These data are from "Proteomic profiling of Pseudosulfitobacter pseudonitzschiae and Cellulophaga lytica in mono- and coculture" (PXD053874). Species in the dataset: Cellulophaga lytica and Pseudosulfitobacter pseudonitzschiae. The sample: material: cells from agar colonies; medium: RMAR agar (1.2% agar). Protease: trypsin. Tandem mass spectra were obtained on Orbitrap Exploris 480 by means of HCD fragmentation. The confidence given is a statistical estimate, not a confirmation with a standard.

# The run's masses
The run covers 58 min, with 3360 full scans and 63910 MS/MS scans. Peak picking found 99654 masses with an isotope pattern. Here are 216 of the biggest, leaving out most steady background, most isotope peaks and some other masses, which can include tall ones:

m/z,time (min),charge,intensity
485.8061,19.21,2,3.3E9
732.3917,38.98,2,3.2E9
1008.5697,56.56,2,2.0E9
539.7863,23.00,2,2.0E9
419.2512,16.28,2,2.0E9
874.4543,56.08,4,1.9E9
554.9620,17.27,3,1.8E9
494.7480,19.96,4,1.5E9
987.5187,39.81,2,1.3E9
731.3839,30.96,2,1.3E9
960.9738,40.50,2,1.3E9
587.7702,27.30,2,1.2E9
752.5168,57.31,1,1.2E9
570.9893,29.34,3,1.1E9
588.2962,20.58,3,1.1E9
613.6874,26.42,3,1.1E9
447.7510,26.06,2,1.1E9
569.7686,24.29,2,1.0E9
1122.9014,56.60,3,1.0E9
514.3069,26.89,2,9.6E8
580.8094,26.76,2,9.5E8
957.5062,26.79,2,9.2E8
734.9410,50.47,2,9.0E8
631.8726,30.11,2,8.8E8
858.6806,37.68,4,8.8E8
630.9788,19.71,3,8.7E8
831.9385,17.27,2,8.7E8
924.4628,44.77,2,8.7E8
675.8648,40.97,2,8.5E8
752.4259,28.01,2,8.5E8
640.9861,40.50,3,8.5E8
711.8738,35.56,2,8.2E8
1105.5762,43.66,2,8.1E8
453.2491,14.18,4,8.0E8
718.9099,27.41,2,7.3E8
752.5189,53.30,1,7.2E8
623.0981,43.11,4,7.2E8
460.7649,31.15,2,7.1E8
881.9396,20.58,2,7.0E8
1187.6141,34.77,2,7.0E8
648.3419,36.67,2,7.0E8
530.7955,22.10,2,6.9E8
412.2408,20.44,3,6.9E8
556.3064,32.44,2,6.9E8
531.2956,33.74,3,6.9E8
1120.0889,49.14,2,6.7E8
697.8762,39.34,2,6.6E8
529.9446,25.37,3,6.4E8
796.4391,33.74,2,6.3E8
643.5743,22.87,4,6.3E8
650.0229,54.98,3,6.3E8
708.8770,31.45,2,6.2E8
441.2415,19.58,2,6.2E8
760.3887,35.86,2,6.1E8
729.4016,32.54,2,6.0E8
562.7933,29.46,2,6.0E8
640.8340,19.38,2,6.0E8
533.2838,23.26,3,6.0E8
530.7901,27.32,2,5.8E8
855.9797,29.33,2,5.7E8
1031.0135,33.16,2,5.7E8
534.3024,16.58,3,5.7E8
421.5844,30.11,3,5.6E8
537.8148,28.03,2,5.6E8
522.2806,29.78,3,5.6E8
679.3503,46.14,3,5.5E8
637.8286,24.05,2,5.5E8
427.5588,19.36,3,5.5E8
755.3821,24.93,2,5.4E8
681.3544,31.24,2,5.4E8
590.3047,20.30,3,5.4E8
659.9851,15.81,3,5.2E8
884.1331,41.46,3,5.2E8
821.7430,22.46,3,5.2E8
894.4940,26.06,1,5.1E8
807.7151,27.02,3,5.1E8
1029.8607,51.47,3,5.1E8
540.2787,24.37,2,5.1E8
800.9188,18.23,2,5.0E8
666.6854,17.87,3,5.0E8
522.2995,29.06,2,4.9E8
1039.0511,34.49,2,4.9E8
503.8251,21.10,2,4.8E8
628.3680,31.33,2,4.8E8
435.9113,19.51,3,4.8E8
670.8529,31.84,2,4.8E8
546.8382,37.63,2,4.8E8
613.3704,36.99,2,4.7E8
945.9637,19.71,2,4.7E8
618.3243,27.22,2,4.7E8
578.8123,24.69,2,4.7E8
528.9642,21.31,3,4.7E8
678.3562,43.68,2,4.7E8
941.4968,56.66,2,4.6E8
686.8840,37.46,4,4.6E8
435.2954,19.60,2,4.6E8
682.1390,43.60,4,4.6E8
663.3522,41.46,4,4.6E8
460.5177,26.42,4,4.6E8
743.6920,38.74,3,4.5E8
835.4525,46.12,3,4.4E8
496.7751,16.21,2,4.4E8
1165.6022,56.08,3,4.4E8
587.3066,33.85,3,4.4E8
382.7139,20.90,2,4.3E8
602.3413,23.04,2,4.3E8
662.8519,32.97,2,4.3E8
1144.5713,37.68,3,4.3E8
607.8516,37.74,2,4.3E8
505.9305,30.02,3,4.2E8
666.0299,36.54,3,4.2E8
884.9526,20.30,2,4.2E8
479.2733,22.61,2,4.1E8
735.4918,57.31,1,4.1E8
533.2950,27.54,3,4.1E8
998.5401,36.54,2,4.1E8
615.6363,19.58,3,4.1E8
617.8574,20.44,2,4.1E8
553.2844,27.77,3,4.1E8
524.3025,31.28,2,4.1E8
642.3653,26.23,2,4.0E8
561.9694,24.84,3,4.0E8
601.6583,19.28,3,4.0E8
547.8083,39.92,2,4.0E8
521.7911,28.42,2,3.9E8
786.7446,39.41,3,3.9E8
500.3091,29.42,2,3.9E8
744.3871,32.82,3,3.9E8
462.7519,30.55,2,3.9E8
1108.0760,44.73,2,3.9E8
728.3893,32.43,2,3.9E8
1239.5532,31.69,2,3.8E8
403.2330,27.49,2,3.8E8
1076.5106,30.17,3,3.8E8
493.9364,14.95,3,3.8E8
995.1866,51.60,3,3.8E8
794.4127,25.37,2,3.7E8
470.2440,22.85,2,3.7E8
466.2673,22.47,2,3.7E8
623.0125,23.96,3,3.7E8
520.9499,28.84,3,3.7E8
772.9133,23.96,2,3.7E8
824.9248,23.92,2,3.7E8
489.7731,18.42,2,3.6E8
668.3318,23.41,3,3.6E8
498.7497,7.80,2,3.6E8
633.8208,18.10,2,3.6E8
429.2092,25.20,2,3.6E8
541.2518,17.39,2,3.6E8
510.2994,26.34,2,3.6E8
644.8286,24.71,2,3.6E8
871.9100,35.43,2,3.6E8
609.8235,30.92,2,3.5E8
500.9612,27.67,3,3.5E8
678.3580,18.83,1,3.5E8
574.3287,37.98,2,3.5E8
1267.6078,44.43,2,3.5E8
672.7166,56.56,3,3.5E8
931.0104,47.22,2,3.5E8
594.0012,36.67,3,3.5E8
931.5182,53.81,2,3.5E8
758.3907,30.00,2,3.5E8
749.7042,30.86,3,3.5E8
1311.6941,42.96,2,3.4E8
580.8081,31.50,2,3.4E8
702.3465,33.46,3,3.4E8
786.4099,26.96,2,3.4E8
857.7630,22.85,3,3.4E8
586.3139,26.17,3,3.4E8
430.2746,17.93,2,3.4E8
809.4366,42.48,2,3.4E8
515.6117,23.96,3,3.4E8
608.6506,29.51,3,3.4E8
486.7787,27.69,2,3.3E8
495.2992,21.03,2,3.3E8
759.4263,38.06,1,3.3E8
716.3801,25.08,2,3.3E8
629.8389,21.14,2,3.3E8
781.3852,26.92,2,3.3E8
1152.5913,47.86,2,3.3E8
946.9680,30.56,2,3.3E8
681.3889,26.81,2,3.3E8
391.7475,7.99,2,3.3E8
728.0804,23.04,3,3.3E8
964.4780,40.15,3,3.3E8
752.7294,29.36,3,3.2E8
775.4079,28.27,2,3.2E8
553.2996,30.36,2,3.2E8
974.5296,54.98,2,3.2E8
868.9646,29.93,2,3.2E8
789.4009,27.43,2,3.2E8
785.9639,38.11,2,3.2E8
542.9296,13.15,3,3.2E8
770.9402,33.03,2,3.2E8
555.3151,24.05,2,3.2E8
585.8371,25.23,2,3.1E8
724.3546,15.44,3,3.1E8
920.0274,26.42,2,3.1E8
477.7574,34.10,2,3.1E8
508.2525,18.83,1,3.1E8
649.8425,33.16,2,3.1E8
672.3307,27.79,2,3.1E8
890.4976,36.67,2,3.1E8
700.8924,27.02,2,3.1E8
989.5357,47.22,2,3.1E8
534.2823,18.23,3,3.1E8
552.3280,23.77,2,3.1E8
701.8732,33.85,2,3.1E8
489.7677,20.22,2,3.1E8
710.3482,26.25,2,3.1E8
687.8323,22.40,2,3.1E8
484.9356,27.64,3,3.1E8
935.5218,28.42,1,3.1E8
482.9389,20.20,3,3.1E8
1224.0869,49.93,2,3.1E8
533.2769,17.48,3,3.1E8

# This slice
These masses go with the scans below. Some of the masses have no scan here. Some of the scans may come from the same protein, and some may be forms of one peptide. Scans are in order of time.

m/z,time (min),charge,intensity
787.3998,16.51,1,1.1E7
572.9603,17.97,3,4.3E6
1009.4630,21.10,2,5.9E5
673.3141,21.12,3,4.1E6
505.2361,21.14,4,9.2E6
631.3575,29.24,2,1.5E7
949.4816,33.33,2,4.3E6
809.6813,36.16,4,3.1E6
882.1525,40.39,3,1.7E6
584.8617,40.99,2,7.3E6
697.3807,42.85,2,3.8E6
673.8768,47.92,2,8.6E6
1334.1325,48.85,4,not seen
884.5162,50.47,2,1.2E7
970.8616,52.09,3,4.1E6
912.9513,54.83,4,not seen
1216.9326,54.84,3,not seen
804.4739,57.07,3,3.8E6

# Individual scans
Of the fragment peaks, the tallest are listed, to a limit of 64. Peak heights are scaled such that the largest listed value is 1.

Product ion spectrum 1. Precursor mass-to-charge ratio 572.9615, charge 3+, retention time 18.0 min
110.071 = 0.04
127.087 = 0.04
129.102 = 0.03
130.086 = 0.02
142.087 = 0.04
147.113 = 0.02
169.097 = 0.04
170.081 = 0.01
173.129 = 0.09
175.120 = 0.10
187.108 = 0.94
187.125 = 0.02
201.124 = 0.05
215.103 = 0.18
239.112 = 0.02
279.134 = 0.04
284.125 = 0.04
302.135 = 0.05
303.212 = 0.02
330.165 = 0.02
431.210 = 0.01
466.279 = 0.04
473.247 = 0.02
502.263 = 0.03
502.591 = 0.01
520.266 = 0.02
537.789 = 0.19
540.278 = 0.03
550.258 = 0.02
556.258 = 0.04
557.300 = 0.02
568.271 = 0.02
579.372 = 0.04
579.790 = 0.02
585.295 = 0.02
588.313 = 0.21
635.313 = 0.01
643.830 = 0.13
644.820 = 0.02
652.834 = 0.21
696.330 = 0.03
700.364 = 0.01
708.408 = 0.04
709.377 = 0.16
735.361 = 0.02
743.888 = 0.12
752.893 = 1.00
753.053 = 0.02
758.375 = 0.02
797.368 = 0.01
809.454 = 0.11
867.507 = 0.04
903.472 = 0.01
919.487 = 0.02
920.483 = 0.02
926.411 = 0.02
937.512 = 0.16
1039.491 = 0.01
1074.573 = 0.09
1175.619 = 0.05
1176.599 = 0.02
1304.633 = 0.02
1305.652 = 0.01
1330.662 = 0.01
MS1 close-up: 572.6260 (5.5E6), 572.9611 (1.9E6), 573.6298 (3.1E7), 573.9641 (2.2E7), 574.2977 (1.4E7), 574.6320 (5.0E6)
ID: none found

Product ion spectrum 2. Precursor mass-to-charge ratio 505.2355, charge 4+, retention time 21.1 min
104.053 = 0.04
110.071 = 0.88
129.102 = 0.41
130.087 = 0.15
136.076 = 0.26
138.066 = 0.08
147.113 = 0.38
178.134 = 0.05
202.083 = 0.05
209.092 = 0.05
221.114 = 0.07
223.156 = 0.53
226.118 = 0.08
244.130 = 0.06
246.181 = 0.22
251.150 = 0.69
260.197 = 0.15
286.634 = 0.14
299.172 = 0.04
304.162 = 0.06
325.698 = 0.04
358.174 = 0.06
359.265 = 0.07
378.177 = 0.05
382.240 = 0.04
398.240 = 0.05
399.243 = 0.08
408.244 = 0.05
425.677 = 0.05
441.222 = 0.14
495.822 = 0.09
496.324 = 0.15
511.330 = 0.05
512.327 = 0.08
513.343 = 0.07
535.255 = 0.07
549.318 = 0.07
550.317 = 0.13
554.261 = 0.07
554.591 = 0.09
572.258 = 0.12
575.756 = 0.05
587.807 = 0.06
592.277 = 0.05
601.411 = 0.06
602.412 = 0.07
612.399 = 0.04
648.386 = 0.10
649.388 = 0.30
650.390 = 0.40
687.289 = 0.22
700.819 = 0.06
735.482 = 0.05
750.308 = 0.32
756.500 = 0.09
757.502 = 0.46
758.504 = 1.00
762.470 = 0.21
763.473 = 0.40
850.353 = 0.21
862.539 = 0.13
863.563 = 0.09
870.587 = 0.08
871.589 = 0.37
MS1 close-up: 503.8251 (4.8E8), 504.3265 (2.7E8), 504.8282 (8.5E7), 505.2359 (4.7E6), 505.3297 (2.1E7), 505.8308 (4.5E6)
ID: DKNPYHLSNVYDMHER - near certain, 99%
Source protein: DUF983 domain-containing protein (Celly_0754, F0RCA9)
Ion assignments: 110.07 -> immonium H, 136.08 -> immonium Y, 687.29 -> y5, 850.35 -> y6, 441.22 -> y3, 286.63 -> y4++, 572.26 -> y4, 554.59 -> y13+++ isotope, 226.12 -> b2-H2O, 554.26 -> y13+++, 535.26 -> b9++, 221.11 -> y3++, 700.82 -> y11++, 358.17 -> b3, 244.13 -> b2, 304.16 -> y2, 425.68 -> y6++, 378.18 -> b6++, 575.76 -> y9++, 592.28 -> y14+++, 104.05 -> immonium M
Further peaks fit a co-eluting peptide: HLGVAAVIVK (2+), giving 147.11 -> y1, 246.18 -> y2, 251.15 -> b2, 359.27 -> y3, 549.32 -> b6, 648.39 -> b7, 756.50 -> y8

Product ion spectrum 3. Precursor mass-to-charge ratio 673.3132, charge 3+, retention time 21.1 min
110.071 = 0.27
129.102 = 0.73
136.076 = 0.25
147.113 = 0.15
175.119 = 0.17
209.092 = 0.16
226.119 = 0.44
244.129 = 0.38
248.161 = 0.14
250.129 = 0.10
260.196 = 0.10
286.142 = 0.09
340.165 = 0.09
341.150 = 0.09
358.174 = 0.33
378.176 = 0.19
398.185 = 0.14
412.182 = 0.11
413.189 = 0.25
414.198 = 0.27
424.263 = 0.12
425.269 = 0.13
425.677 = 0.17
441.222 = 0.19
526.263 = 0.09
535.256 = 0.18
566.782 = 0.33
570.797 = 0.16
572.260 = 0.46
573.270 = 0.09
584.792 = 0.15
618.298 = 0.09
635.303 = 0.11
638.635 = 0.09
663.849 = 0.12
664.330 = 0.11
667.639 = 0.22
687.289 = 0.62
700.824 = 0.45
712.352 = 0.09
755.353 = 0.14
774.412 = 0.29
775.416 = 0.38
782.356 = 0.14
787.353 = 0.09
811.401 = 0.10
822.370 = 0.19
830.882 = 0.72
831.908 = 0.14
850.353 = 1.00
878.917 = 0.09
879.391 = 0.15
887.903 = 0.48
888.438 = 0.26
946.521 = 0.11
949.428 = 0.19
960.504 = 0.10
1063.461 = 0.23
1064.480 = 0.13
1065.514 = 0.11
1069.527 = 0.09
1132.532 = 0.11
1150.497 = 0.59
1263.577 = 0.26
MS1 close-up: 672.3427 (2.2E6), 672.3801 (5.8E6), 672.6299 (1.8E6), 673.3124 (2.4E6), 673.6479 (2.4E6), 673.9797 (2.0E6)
The same neutral mass as scan 2, in a different charge state and at about the same time. Recurring here: that scan's b6++, b9++, y3, y4, y5, y6, y6++ and y11++.
ID: DKNPYHLSNVYDMHER - near certain, 99%
Source protein: DUF983 domain-containing protein (Celly_0754, F0RCA9)
Ion assignments: 850.35 -> y6, 830.88 -> y13++, 687.29 -> y5, 1150.50 -> y9, 887.90 -> y14++, 572.26 -> y4, 700.82 -> y11++, 226.12 -> b2-H2O, 244.13 -> b2, 358.17 -> b3, 110.07 -> immonium H, 1263.58 -> y10, 136.08 -> immonium Y, 1063.46 -> y8, 667.64 -> prec-NH3+++, 822.37 -> y13-NH3++, 441.22 -> y3, 949.43 -> y7, 378.18 -> b6++, 535.26 -> b9++, 425.68 -> y6++, 175.12 -> y1, 879.39 -> y14-NH3++, 584.79 -> b10++, 755.35 -> b6, 782.36 -> y12++, 398.19 -> internal PYH, 340.17 -> b3-H2O, 341.15 -> b3-NH3

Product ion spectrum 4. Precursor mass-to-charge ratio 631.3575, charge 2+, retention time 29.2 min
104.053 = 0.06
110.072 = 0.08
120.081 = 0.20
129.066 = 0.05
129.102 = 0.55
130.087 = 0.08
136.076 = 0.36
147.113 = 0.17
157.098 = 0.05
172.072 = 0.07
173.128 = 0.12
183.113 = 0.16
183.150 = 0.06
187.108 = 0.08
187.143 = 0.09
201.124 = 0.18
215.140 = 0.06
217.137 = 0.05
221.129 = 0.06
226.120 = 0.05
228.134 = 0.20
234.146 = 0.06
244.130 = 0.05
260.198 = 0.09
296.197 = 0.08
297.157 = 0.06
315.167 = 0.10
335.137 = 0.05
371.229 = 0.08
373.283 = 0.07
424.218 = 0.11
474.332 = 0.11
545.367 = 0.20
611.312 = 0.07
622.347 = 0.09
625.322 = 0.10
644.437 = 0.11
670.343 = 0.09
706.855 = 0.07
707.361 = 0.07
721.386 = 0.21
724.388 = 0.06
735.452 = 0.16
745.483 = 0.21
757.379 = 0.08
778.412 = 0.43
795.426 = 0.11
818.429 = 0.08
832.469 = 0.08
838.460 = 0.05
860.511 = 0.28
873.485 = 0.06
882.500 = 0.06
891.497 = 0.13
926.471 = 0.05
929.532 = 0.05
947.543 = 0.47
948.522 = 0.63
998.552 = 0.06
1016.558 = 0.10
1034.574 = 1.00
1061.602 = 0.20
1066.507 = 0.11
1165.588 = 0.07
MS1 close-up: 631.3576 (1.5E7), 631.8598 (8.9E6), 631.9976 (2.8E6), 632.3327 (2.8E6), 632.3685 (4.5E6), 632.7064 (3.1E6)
ID: AGVSSDTVATILK - near certain, 99%
Source protein: DUF937 domain-containing protein (Celly_2992, F0RCS7)
Ion assignments: 1034.57 -> y10, 129.10 -> y1-H2O, 947.54 -> y9, 860.51 -> y8, 745.48 -> y7, 228.13 -> b3, 545.37 -> y5, 147.11 -> y1, 474.33 -> y4, 644.44 -> y6, 315.17 -> b4, 1016.56 -> y10-H2O, 622.35 -> prec-H2O++, 260.20 -> y2, 130.09 -> y1-NH3, 373.28 -> y3, 297.16 -> b4-H2O, 226.12 -> internal GVS-H2O, 929.53 -> y9-H2O, 129.07 -> b2, 244.13 -> internal GVS
Further peaks fit a co-eluting peptide: GNYMAIVYDSK (2+), giving 172.07 -> b2, 234.15 -> y2, 335.14 -> b3, 724.39 -> y6, 795.43 -> y7, 926.47 -> y8

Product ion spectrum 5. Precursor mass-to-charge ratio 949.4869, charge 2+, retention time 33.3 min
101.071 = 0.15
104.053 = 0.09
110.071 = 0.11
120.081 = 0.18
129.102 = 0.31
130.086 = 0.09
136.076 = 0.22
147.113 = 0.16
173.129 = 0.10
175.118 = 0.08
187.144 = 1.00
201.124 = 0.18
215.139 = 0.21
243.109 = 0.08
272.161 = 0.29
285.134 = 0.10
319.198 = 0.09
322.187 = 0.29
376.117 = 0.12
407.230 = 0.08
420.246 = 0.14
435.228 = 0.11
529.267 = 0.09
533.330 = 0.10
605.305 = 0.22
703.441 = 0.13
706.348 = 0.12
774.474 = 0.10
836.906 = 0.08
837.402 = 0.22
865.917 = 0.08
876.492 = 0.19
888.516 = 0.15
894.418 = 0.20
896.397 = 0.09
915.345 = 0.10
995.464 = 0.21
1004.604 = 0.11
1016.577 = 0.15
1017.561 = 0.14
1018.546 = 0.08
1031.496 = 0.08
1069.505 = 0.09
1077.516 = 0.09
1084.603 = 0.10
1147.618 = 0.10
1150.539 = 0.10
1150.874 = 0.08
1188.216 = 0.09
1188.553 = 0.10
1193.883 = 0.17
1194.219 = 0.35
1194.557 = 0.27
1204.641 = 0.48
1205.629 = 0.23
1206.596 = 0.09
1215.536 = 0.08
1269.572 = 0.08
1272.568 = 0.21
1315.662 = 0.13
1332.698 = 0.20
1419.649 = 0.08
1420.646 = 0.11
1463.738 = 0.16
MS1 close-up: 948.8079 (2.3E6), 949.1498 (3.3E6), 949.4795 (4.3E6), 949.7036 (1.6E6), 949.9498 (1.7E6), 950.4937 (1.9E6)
ID: SIAYMQGMQNAGLLTTAK - very likely, 90%
Source protein: beta-N-acetylhexosaminidase (Celly_0751, F0RBW7)
Ion assignments: 1204.64 -> y12, 129.10 -> y1-H2O, 272.16 -> b3, 136.08 -> immonium Y, 1332.70 -> y13, 201.12 -> b2, 1463.74 -> y14, 147.11 -> y1, 101.07 -> immonium Q, 1016.58 -> y10, 888.52 -> y9, 420.25 -> y4, 703.44 -> y7, 1315.66 -> y13-NH3, 435.23 -> b4, 1147.62 -> y11, 774.47 -> y8, 533.33 -> y5, 173.13 -> a2, 130.09 -> y1-NH3, 319.20 -> y3, 104.05 -> immonium M, 243.11 -> internal NAG, 407.23 -> a4

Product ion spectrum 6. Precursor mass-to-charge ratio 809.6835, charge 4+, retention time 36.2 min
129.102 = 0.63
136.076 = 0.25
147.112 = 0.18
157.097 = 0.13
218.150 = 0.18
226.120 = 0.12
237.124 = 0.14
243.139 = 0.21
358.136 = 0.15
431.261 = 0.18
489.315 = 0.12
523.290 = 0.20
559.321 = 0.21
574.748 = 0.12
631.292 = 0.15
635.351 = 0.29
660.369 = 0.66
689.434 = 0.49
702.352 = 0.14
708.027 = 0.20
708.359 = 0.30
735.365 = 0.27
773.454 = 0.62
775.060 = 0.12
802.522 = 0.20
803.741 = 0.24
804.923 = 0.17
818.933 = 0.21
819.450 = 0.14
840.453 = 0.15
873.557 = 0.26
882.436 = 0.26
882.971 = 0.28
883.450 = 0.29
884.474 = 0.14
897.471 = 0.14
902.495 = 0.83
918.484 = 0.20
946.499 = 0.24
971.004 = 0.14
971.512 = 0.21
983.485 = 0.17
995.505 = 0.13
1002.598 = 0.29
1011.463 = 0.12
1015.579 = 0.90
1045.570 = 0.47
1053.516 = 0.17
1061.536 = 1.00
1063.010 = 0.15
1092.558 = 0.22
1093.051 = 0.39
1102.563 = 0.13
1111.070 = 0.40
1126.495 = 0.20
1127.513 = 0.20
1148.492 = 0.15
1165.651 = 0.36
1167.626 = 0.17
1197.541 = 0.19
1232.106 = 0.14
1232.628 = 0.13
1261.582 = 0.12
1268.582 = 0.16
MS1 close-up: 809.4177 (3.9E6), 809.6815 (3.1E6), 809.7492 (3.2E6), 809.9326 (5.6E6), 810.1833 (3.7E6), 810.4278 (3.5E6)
ID: GVTNNNKPGIVDKEAVQAGNDVLELTQNVAK - very likely, 90%
Source protein: beta-N-acetylhexosaminidase (Celly_0751, F0RBW7)
Ion assignments: 1061.54 -> b21++, 1015.58 -> y9, 902.50 -> y8, 660.37 -> y6, 129.10 -> a2, 773.45 -> y7, 1111.07 -> b22++, 708.36 -> b21+++ isotope, 882.97 -> b17++, 882.44 -> b9, 818.93 -> b16++, 559.32 -> y5, 708.03 -> b21+++, 918.48 -> b18++, 431.26 -> y4, 147.11 -> y1, 218.15 -> y2, 1167.63 -> b23++, 358.14 -> internal AGND, 1232.11 -> b24++, 884.47 -> y8-H2O, 995.51 -> b20-NH3++, 157.10 -> b2, 1102.56 -> b22-NH3++

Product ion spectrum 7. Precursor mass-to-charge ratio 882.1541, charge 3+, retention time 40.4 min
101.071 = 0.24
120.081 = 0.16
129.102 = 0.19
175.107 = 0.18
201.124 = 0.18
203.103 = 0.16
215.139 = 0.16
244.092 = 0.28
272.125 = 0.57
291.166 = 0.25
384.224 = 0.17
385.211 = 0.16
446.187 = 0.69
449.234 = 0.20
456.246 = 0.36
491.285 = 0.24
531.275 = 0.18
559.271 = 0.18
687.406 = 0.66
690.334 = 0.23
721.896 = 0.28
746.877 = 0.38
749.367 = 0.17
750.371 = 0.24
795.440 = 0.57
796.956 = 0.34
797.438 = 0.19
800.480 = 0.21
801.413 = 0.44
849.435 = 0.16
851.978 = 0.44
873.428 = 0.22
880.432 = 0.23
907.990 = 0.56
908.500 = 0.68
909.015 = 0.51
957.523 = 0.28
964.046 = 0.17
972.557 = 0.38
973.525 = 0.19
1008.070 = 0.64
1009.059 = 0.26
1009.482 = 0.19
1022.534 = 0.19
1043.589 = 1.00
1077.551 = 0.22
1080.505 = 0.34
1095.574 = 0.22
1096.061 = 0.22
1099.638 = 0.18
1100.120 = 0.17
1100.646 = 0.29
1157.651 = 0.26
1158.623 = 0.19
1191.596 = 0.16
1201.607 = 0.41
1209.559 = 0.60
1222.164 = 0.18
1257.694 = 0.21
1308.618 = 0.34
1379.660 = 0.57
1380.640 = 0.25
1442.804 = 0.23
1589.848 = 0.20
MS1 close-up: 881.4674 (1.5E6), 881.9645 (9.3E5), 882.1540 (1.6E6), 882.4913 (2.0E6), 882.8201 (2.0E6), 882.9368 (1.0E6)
ID: TTQDIAAQLIFGGASANGKLPVSIGSK - near certain, 99%
Source protein: beta-N-acetylhexosaminidase (Celly_0751, F0RBW7)
Ion assignments: 1043.59 -> y22++, 446.19 -> b4, 687.41 -> y7, 1008.07 -> y21++, 795.44 -> y17++, 851.98 -> y18++, 972.56 -> y20++, 721.90 -> y16++, 1157.65 -> y24++, 291.17 -> y3, 101.07 -> immonium Q, 491.29 -> y5, 1442.80 -> y16, 800.48 -> y8, 1257.69 -> y13, 1589.85 -> y17, 129.10 -> y1-H2O, 559.27 -> b5, 175.11 -> a2, 1099.64 -> y11, 531.28 -> a5, 384.22 -> internal IAAQ, 964.05 -> y20-NH3++, 1100.12 -> y23++, 203.10 -> b2, 120.08 -> immonium F

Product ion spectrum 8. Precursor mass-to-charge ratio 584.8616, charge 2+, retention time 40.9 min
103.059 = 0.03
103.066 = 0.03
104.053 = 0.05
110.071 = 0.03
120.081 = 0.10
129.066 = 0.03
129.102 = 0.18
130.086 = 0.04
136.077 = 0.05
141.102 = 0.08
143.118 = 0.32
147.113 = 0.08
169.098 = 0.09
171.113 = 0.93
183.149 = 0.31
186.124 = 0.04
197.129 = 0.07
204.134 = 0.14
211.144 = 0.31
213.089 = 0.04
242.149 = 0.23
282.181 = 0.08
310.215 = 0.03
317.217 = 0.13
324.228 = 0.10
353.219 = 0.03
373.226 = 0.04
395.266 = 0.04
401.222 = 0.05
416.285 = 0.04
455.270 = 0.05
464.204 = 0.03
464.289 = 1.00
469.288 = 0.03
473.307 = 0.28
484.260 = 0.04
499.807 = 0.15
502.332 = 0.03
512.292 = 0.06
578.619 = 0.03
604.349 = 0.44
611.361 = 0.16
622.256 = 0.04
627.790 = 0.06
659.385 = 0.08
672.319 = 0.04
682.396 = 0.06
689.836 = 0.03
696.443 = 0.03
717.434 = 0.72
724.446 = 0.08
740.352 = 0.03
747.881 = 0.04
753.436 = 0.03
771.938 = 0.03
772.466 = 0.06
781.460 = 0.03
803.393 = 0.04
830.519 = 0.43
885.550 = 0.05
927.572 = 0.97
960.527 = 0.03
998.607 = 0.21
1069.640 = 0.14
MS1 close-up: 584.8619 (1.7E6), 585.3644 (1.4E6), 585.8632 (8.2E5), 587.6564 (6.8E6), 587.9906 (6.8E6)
ID: VAAPLLMGVLGK - near certain, 99%
Source protein: DUF937 domain-containing protein (Celly_2992, F0RCS7)
Ion assignments: 464.29 -> y9++, 927.57 -> y9, 171.11 -> b2, 717.43 -> y7, 604.35 -> y6, 830.52 -> y8, 143.12 -> a2, 211.14 -> internal PL, 183.15 -> internal PL-CO, 473.31 -> y5, 242.15 -> b3, 998.61 -> y10, 129.10 -> y1-H2O, 611.36 -> internal PLLMGV, 499.81 -> y10++, 204.13 -> y2, 1069.64 -> y11, 317.22 -> y3, 324.23 -> internal PLL, 169.10 -> internal AP, 141.10 -> internal AP-CO, 147.11 -> y1, 282.18 -> internal APL, 512.29 -> internal PLLMG, 455.27 -> internal PLLM, 401.22 -> internal LMGV, 104.05 -> immonium M, 130.09 -> y1-NH3, 416.29 -> y4, 395.27 -> internal APLL, 186.12 -> y2-H2O, 353.22 -> internal AAPL, 753.44 -> b8

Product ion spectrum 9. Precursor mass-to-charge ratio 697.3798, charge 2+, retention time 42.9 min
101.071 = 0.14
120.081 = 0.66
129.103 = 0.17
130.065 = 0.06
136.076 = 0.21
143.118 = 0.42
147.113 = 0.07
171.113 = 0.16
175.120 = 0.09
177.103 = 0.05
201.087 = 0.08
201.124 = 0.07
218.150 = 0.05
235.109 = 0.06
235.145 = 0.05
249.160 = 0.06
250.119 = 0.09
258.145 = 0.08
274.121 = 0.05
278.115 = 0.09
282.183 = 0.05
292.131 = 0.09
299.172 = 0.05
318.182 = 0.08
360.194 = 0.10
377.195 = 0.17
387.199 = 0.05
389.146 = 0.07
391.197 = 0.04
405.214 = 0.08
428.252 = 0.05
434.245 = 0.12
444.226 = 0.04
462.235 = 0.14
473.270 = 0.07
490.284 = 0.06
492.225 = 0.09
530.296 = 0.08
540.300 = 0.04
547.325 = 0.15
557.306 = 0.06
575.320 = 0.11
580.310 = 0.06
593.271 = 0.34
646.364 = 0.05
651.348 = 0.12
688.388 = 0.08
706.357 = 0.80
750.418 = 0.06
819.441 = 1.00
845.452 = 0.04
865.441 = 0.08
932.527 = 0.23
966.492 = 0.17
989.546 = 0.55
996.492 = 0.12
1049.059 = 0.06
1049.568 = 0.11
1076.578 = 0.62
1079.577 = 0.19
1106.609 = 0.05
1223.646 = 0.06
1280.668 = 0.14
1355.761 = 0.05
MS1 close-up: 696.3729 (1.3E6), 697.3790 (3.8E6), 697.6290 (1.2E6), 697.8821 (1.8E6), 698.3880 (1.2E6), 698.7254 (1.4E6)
ID: LGFSGLIITDAMR - near certain, 99%
Source protein: beta-N-acetylhexosaminidase (Celly_0751, F0RBW7)
Ion assignments: 819.44 -> y7, 706.36 -> y6, 120.08 -> immonium F, 1076.58 -> y10, 989.55 -> y9, 143.12 -> a2, 593.27 -> y5, 932.53 -> y8, 377.20 -> y3, 171.11 -> b2, 547.33 -> a6, 462.24 -> b5, 1280.67 -> y12, 575.32 -> b6, 292.13 -> internal GFS, 175.12 -> y1, 492.23 -> y4, 405.21 -> b4, 258.15 -> internal SGL, 318.18 -> b3, 235.11 -> internal FS, 557.31 -> b6-H2O, 1223.65 -> y11, 274.12 -> internal GFS-H2O, 387.20 -> b4-H2O, 444.23 -> b5-H2O

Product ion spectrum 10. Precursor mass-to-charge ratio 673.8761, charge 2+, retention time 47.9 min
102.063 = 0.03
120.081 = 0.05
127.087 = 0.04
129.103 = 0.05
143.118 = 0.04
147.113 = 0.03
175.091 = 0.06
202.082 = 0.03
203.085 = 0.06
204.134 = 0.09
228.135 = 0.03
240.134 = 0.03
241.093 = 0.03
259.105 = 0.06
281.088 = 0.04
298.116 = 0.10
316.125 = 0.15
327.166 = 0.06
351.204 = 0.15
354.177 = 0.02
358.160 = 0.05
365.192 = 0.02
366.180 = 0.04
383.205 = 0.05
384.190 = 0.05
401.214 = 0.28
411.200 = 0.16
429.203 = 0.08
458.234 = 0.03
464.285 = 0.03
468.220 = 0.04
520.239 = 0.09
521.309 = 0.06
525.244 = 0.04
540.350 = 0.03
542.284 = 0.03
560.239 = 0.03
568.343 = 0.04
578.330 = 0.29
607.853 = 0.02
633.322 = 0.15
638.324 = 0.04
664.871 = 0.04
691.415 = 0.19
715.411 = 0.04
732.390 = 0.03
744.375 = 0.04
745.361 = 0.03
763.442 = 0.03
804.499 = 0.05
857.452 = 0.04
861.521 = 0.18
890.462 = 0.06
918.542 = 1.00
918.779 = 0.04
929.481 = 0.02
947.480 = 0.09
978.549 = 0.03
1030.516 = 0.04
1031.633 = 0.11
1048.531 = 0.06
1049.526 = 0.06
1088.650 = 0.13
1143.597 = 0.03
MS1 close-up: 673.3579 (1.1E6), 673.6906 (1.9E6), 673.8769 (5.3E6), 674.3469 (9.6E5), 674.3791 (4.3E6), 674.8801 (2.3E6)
ID: GGGSGIGGLLGGLFGK - near certain, 99%
Source protein: DUF937 domain-containing protein (Celly_2992, F0RCS7)
Ion assignments: 918.54 -> y10, 578.33 -> y6, 691.42 -> y7, 861.52 -> y9, 411.20 -> b6-H2O, 316.13 -> b5, 351.20 -> y3, 1088.65 -> y12, 1031.63 -> y11, 298.12 -> b5-H2O, 204.13 -> y2, 259.11 -> b4, 521.31 -> y5, 804.50 -> y8, 120.08 -> immonium F, 129.10 -> y1-H2O, 468.22 -> b7-H2O, 638.32 -> b9-H2O, 664.87 -> prec-H2O++, 525.24 -> b8-H2O, 241.09 -> b4-H2O, 147.11 -> y1, 228.14 -> internal GIG, 202.08 -> internal GGS, 464.29 -> y4, 978.55 -> b13-H2O, 607.85 -> y14-H2O++
Further peaks fit a co-eluting peptide: AMLEDIAILTGGTVISEER (3+), giving 203.09 -> b2, 520.24 -> y4, 560.24 -> b5, 633.32 -> y5, 732.39 -> y6, 890.46 -> y8, 947.48 -> y9, 1048.53 -> y10

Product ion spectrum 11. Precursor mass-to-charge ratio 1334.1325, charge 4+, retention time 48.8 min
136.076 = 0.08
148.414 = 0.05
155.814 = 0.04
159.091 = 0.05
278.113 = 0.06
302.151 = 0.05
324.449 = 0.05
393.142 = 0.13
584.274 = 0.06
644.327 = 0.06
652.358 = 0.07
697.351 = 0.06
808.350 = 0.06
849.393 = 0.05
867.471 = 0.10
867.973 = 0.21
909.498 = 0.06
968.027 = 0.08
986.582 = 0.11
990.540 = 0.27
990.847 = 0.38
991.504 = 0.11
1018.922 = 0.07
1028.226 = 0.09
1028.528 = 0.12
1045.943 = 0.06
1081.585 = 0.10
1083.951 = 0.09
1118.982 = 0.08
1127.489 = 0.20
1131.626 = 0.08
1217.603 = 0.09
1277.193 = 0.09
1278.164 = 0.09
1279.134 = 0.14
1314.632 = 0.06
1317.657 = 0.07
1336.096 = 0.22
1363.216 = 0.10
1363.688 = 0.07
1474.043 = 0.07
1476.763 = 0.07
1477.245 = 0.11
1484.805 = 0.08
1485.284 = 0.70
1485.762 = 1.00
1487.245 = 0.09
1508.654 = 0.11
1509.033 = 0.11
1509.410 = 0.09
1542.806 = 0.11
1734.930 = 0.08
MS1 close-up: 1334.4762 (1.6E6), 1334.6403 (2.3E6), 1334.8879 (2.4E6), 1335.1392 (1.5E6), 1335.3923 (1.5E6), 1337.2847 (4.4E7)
ID: no confident match

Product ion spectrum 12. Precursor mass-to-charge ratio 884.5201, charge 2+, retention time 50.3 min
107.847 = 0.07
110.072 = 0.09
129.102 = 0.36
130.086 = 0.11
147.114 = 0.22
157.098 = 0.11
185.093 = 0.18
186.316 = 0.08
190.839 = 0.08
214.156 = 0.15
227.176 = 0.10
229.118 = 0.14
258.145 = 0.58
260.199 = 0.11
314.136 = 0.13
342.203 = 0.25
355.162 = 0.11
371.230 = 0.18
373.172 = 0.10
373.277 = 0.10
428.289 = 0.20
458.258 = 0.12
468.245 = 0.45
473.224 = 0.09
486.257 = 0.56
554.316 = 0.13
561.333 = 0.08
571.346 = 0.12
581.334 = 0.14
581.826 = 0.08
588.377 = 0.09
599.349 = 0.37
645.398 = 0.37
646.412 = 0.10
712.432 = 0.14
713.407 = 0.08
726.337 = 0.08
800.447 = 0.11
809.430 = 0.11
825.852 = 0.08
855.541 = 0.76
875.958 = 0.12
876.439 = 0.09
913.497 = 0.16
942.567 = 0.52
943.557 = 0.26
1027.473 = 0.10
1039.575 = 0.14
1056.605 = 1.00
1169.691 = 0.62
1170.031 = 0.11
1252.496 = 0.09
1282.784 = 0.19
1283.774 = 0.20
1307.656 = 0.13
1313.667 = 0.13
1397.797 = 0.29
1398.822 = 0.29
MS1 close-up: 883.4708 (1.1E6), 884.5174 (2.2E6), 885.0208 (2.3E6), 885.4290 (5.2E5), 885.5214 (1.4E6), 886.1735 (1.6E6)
ID: SGLLDLLNSPIGSQIIK - near certain, 99%
Source protein: DUF937 domain-containing protein (Celly_2992, F0RCS7)
Ion assignments: 1056.61 -> y10, 855.54 -> y8, 1169.69 -> y11, 258.15 -> b3, 486.26 -> b5, 942.57 -> y9, 468.25 -> b5-H2O, 645.40 -> y6, 599.35 -> b6, 129.10 -> y1-H2O, 1397.80 -> y13, 342.20 -> internal LLD, 147.11 -> y1, 1282.78 -> y12, 371.23 -> b4, 185.09 -> internal SP, 913.50 -> b9, 229.12 -> internal LD, 581.33 -> b6-H2O, 1039.58 -> y10-NH3, 712.43 -> b7, 571.35 -> y5-NH3, 130.09 -> y1-NH3, 260.20 -> y2, 157.10 -> internal SP-CO, 809.43 -> b8-NH3, 227.18 -> internal LL, 373.28 -> y3, 588.38 -> y5

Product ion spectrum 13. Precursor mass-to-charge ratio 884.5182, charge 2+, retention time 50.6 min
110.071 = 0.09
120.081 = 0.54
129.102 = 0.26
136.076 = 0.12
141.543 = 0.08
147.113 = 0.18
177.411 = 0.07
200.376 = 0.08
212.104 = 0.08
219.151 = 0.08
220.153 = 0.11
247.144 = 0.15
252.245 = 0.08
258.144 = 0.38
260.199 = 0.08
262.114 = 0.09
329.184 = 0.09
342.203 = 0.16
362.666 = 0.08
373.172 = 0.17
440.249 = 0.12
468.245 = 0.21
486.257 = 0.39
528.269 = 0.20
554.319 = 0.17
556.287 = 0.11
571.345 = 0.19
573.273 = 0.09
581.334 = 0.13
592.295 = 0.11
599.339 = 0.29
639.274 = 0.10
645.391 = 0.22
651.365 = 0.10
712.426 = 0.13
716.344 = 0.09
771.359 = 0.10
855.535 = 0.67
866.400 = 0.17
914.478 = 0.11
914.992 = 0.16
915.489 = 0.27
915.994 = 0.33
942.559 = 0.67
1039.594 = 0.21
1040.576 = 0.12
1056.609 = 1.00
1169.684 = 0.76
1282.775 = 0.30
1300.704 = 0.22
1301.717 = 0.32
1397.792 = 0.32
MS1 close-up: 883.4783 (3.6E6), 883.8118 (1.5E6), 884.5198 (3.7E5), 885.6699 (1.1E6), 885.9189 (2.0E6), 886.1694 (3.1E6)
The same precursor as scan 12 and at about the same time. Shared peaks include scan 12's y2, y6, y8, y9, y10, y11, y12 and y13.
ID: SGLLDLLNSPIGSQIIK - near certain, 99%
Source protein: DUF937 domain-containing protein (Celly_2992, F0RCS7)
Ion assignments: 1056.61 -> y10, 1169.68 -> y11, 942.56 -> y9, 855.54 -> y8, 486.26 -> b5, 258.14 -> b3, 1397.79 -> y13, 1282.78 -> y12, 599.34 -> b6, 129.10 -> y1-H2O, 645.39 -> y6, 468.25 -> b5-H2O, 1039.59 -> y10-NH3, 571.35 -> y5-NH3, 147.11 -> y1, 342.20 -> internal LLD, 712.43 -> b7, 581.33 -> b6-H2O, 329.18 -> internal SQI, 260.20 -> y2

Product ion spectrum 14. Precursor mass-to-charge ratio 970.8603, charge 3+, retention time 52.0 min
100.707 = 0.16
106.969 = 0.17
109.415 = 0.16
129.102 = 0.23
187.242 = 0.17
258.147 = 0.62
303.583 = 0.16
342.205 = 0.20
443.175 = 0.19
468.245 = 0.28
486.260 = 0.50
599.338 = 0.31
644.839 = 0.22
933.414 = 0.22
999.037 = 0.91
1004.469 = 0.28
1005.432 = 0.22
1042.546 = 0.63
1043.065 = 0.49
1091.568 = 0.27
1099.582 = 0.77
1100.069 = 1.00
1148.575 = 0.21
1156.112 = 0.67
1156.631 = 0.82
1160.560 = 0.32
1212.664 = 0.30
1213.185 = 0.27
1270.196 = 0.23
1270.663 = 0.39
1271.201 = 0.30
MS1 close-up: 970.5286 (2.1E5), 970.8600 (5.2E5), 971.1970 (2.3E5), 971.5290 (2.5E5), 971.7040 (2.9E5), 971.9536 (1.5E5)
ID: SGLLDLLNSPIGSQIIKGVAGQAGESEQK isolated at M+1 - very likely, 90%
Source protein: DUF937 domain-containing protein (Celly_2992, F0RCS7)
Ion assignments: 999.04 -> y20++, 1099.58 -> y22++, 1156.11 -> y23++, 1042.55 -> y21++, 258.15 -> b3, 486.26 -> b5, 1270.66 -> y13-H2O, 1160.56 -> y12, 599.34 -> b6, 1212.66 -> y24++, 1004.47 -> y10, 468.25 -> b5-H2O, 129.10 -> y1-H2O, 1270.20 -> y25++, 933.41 -> y9, 644.84 -> y13++, 342.21 -> internal LLD

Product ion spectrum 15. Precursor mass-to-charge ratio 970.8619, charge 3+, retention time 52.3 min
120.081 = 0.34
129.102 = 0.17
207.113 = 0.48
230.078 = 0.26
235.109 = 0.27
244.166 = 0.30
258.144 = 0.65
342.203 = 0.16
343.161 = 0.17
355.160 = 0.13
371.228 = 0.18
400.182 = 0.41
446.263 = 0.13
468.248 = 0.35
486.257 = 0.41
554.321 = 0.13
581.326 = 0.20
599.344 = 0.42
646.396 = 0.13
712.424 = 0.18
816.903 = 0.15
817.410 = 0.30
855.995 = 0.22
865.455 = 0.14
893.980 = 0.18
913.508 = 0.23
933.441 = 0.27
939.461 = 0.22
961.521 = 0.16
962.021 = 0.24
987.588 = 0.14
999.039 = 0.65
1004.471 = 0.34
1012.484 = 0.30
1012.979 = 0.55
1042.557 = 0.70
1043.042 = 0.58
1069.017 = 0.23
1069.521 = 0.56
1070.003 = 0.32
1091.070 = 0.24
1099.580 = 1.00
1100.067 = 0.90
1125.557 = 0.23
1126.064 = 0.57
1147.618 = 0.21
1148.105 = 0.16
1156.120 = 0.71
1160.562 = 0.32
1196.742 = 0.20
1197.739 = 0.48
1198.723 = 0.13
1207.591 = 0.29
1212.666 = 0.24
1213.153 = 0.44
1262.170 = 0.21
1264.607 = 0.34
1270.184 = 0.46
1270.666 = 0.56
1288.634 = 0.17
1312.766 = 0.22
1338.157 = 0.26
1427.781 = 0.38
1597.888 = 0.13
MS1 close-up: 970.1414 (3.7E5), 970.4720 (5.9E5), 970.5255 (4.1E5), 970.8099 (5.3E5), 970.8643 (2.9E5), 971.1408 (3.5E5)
ID: SGLLDLLNSPIGSQIIKGVAGQAGESEQK isolated at M+1 - very likely, 90%
Source protein: DUF937 domain-containing protein (Celly_2992, F0RCS7)
Ion assignments: 1099.58 -> y22++, 1156.12 -> y23++, 1042.56 -> y21++, 999.04 -> y20++, 258.14 -> b3, 1270.18 -> y25++, 599.34 -> b6, 486.26 -> b5, 468.25 -> b5-H2O, 1004.47 -> y10, 1160.56 -> y12, 933.44 -> y9, 1091.07 -> y22-NH3++, 1212.67 -> y24++, 913.51 -> b9, 1147.62 -> y23-NH3++, 581.33 -> b6-H2O, 712.42 -> b7, 893.98 -> y18++, 371.23 -> b4, 1288.63 -> y13, 129.10 -> y1-H2O, 342.20 -> internal LLD, 865.46 -> y17++

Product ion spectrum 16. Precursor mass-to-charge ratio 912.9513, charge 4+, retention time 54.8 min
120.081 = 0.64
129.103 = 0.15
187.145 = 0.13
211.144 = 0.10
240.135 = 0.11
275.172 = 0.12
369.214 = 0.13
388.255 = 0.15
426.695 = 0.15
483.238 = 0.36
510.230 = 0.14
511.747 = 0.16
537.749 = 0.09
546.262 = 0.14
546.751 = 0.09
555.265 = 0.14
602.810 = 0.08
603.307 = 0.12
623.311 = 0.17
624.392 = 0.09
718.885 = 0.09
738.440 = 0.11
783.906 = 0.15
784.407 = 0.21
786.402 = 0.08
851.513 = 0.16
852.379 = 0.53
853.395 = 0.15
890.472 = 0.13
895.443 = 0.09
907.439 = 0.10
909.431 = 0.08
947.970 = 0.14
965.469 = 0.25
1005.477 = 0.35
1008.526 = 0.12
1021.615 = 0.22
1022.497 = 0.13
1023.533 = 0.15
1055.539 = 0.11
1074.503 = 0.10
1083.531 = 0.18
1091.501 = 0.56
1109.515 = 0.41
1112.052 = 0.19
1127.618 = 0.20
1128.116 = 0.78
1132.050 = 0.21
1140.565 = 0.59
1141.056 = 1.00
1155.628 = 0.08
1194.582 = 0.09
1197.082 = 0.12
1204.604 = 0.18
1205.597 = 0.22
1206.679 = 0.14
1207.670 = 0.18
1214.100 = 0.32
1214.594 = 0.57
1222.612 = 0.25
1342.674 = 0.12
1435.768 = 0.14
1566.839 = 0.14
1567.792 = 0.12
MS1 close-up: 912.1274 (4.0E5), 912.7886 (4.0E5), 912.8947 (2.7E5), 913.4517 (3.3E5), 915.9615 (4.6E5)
ID: HDGSILDNLGSLFGGGVDDNVMNDGQGILNHVLGAK - near certain, 99%
Source protein: DUF937 domain-containing protein (Celly_2992, F0RCS7)
Ion assignments: 1141.06 -> y23++ isotope, 120.08 -> immonium F, 1140.57 -> y23++, 1214.59 -> y24++ isotope, 1091.50 -> b11-H2O, 852.38 -> b8, 1109.52 -> b11, 483.24 -> b9++, 1005.48 -> y19++, 1214.10 -> y24++, 1222.61 -> b12, 965.47 -> b9, 1021.62 -> y10, 1205.60 -> b12-NH3, 784.41 -> y15++ isotope, 1132.05 -> y23-NH3++, 1112.05 -> y22++, 1204.60 -> b12-H2O, 1083.53 -> y21++, 623.31 -> b6, 511.75 -> b10++, 851.51 -> y8, 426.70 -> b8++, 783.91 -> y15++, 129.10 -> y1-H2O, 388.26 -> y4, 1435.77 -> y14, 510.23 -> b5, 947.97 -> y18++, 1206.68 -> y12, 555.27 -> b11++, 546.26 -> b11-H2O++, 1022.50 -> b10, 890.47 -> y17++, 275.17 -> y3, 1342.67 -> y27++, 738.44 -> y7, 624.39 -> y6, 895.44 -> y27+++, 546.75 -> b11-NH3++, 602.81 -> b12-H2O++

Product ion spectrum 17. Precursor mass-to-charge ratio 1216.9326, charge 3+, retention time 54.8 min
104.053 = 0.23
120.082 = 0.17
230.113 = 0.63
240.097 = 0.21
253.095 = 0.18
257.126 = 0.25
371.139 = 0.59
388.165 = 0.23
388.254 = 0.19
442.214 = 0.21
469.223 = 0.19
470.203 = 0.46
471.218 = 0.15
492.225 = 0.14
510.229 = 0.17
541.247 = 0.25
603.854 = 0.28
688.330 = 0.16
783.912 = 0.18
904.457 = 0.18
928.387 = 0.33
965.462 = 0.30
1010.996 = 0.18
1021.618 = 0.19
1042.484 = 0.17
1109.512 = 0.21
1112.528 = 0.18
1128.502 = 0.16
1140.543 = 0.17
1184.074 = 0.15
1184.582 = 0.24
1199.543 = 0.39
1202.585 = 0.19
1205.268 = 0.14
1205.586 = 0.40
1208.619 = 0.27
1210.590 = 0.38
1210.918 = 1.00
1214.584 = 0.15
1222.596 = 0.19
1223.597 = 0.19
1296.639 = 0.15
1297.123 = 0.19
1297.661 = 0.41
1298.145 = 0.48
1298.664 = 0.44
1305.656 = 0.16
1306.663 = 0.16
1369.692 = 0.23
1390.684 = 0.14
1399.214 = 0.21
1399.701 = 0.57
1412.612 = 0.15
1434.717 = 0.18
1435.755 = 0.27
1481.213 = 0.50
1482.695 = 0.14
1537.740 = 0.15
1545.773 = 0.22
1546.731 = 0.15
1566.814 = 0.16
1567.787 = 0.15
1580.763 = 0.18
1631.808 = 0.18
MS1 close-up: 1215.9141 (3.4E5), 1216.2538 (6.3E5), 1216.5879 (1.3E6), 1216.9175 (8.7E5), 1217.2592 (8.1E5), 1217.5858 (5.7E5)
Same neutral mass as scan 16, at another charge and at about the same time. The peaks in common include that scan's b9, b11, b12, y4, y10, y14, y15++ and y23++.
ID: HDGSILDNLGSLFGGGVDDNVMNDGQGILNHVLGAK - very likely, 90%
Source protein: DUF937 domain-containing protein (Celly_2992, F0RCS7)
Ion assignments: 1210.92 -> prec-H2O+++, 1205.59 -> b12-NH3, 965.46 -> b9, 603.85 -> y12++, 1435.76 -> y14, 1369.69 -> b13, 104.05 -> immonium M, 1109.51 -> b11, 1399.21 -> y28++, 1223.60 -> b12 isotope, 1222.60 -> b12, 388.25 -> y4, 1021.62 -> y10, 253.10 -> b2, 783.91 -> y15++, 120.08 -> immonium F, 1140.54 -> y23++, 510.23 -> b5, 1305.66 -> y26-NH3++, 1566.81 -> y15, 1390.68 -> y28-NH3++, 492.23 -> b5-H2O

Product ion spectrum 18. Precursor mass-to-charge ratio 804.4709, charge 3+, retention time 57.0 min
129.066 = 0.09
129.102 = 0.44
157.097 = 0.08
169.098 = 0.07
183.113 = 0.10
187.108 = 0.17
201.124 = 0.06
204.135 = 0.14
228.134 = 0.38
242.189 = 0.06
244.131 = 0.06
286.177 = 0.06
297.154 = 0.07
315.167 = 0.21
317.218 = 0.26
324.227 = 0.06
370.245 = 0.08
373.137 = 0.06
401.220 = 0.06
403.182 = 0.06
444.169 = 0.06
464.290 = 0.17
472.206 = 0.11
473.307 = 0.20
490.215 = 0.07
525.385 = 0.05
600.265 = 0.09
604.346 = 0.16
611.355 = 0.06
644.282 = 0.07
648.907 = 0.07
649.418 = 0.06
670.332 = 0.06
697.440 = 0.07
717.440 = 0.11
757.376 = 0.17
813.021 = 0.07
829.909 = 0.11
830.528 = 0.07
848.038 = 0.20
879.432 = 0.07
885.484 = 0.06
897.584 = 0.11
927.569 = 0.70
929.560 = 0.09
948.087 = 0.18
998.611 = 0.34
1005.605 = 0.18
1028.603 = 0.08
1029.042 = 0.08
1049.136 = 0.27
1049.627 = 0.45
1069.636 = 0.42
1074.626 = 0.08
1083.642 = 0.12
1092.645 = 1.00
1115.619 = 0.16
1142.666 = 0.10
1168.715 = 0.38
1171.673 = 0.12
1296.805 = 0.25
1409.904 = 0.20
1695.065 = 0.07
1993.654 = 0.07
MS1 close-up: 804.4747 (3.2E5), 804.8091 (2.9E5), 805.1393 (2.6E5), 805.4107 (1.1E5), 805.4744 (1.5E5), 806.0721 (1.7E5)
Against scan 4, this peptide measures about 1149.69 Da heavier. Recurring here: that scan's b2, b3 and b4. Shifted by that mass: that scan's y1 to 1296.81 (y13 here), y2 to 1409.90 (y14 here), y5 to 1695.07 (y17 here).
ID: AGVSSDTVATILKVAAPLLMGVLGK - near certain, 99%
Source protein: DUF937 domain-containing protein (Celly_2992, F0RCS7)
Ion assignments: 1092.65 -> y22++, 927.57 -> y9, 129.10 -> y1-H2O, 1069.64 -> y11, 228.13 -> b3, 1168.72 -> y12, 998.61 -> y10, 1049.14 -> y21++, 317.22 -> y3, 1296.81 -> y13, 315.17 -> b4, 1409.90 -> y14, 848.04 -> y17++, 473.31 -> y5, 948.09 -> y19++, 1005.61 -> y20++, 187.11 -> y2-NH3, 464.29 -> y9++, 604.35 -> y6, 204.14 -> y2, 1083.64 -> y22-H2O++, 897.58 -> y18++, 717.44 -> y7, 183.11 -> internal TV-H2O, 600.27 -> b7-H2O, 129.07 -> b2, 370.25 -> internal KVAA, 157.10 -> internal GV, 830.53 -> y8, 648.91 -> y13++, 1695.07 -> y17, 169.10 -> internal AP, 297.15 -> b4-H2O, 403.18 -> internal SDTV, 244.13 -> internal GVS, 324.23 -> internal PLL, 611.36 -> internal PLLMGV, 201.12 -> internal TV, 286.18 -> internal ATI, 401.22 -> internal LMGV

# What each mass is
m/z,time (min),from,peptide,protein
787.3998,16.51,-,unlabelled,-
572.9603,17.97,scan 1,unlabelled,-
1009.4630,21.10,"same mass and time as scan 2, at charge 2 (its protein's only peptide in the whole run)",DKNPYHLSNVYDMHER,DUF983 domain-containing protein (F0RCA9) (rests on one peptide)
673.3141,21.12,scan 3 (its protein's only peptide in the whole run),DKNPYHLSNVYDMHER,DUF983 domain-containing protein (F0RCA9) (rests on one peptide)
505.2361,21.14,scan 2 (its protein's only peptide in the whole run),DKNPYHLSNVYDMHER,DUF983 domain-containing protein (F0RCA9) (rests on one peptide)
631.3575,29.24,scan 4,AGVSSDTVATILK,DUF937 domain-containing protein (F0RCS7)
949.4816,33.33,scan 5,SIAYMQGMQNAGLLTTAK,beta-N-acetylhexosaminidase (F0RBW7)
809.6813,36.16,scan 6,GVTNNNKPGIVDKEAVQAGNDVLELTQNVAK,beta-N-acetylhexosaminidase (F0RBW7)
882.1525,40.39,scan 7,TTQDIAAQLIFGGASANGKLPVSIGSK,beta-N-acetylhexosaminidase (F0RBW7)
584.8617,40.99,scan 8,VAAPLLMGVLGK,DUF937 domain-containing protein (F0RCS7)
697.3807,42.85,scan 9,LGFSGLIITDAMR,beta-N-acetylhexosaminidase (F0RBW7)
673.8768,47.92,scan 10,GGGSGIGGLLGGLFGK,DUF937 domain-containing protein (F0RCS7)
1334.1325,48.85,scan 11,unlabelled,-
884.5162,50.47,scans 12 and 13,SGLLDLLNSPIGSQIIK,DUF937 domain-containing protein (F0RCS7)
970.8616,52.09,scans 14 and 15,SGLLDLLNSPIGSQIIKGVAGQAGESEQK isolated at M+1,DUF937 domain-containing protein (F0RCS7)
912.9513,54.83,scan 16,HDGSILDNLGSLFGGGVDDNVMNDGQGILNHVLGAK,DUF937 domain-containing protein (F0RCS7)
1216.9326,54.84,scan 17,HDGSILDNLGSLFGGGVDDNVMNDGQGILNHVLGAK,DUF937 domain-containing protein (F0RCS7)
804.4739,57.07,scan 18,AGVSSDTVATILKVAAPLLMGVLGK,DUF937 domain-containing protein (F0RCS7)

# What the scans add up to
- Scans 4, 8, 10, 12, 13, 14, 15, 16, 17 and 18: 7 peptides of DUF937 domain-containing protein (Celly_2992, F0RCS7). These scans cover residues 2-30, 67-102, 114-138 and 199-214 of its 214 residues.
- Scans 5, 6, 7 and 9: 4 peptides of beta-N-acetylhexosaminidase (Celly_0751, F0RBW7). These scans cover residues 195-212, 289-301, 304-334 and 536-562 of its 979 residues.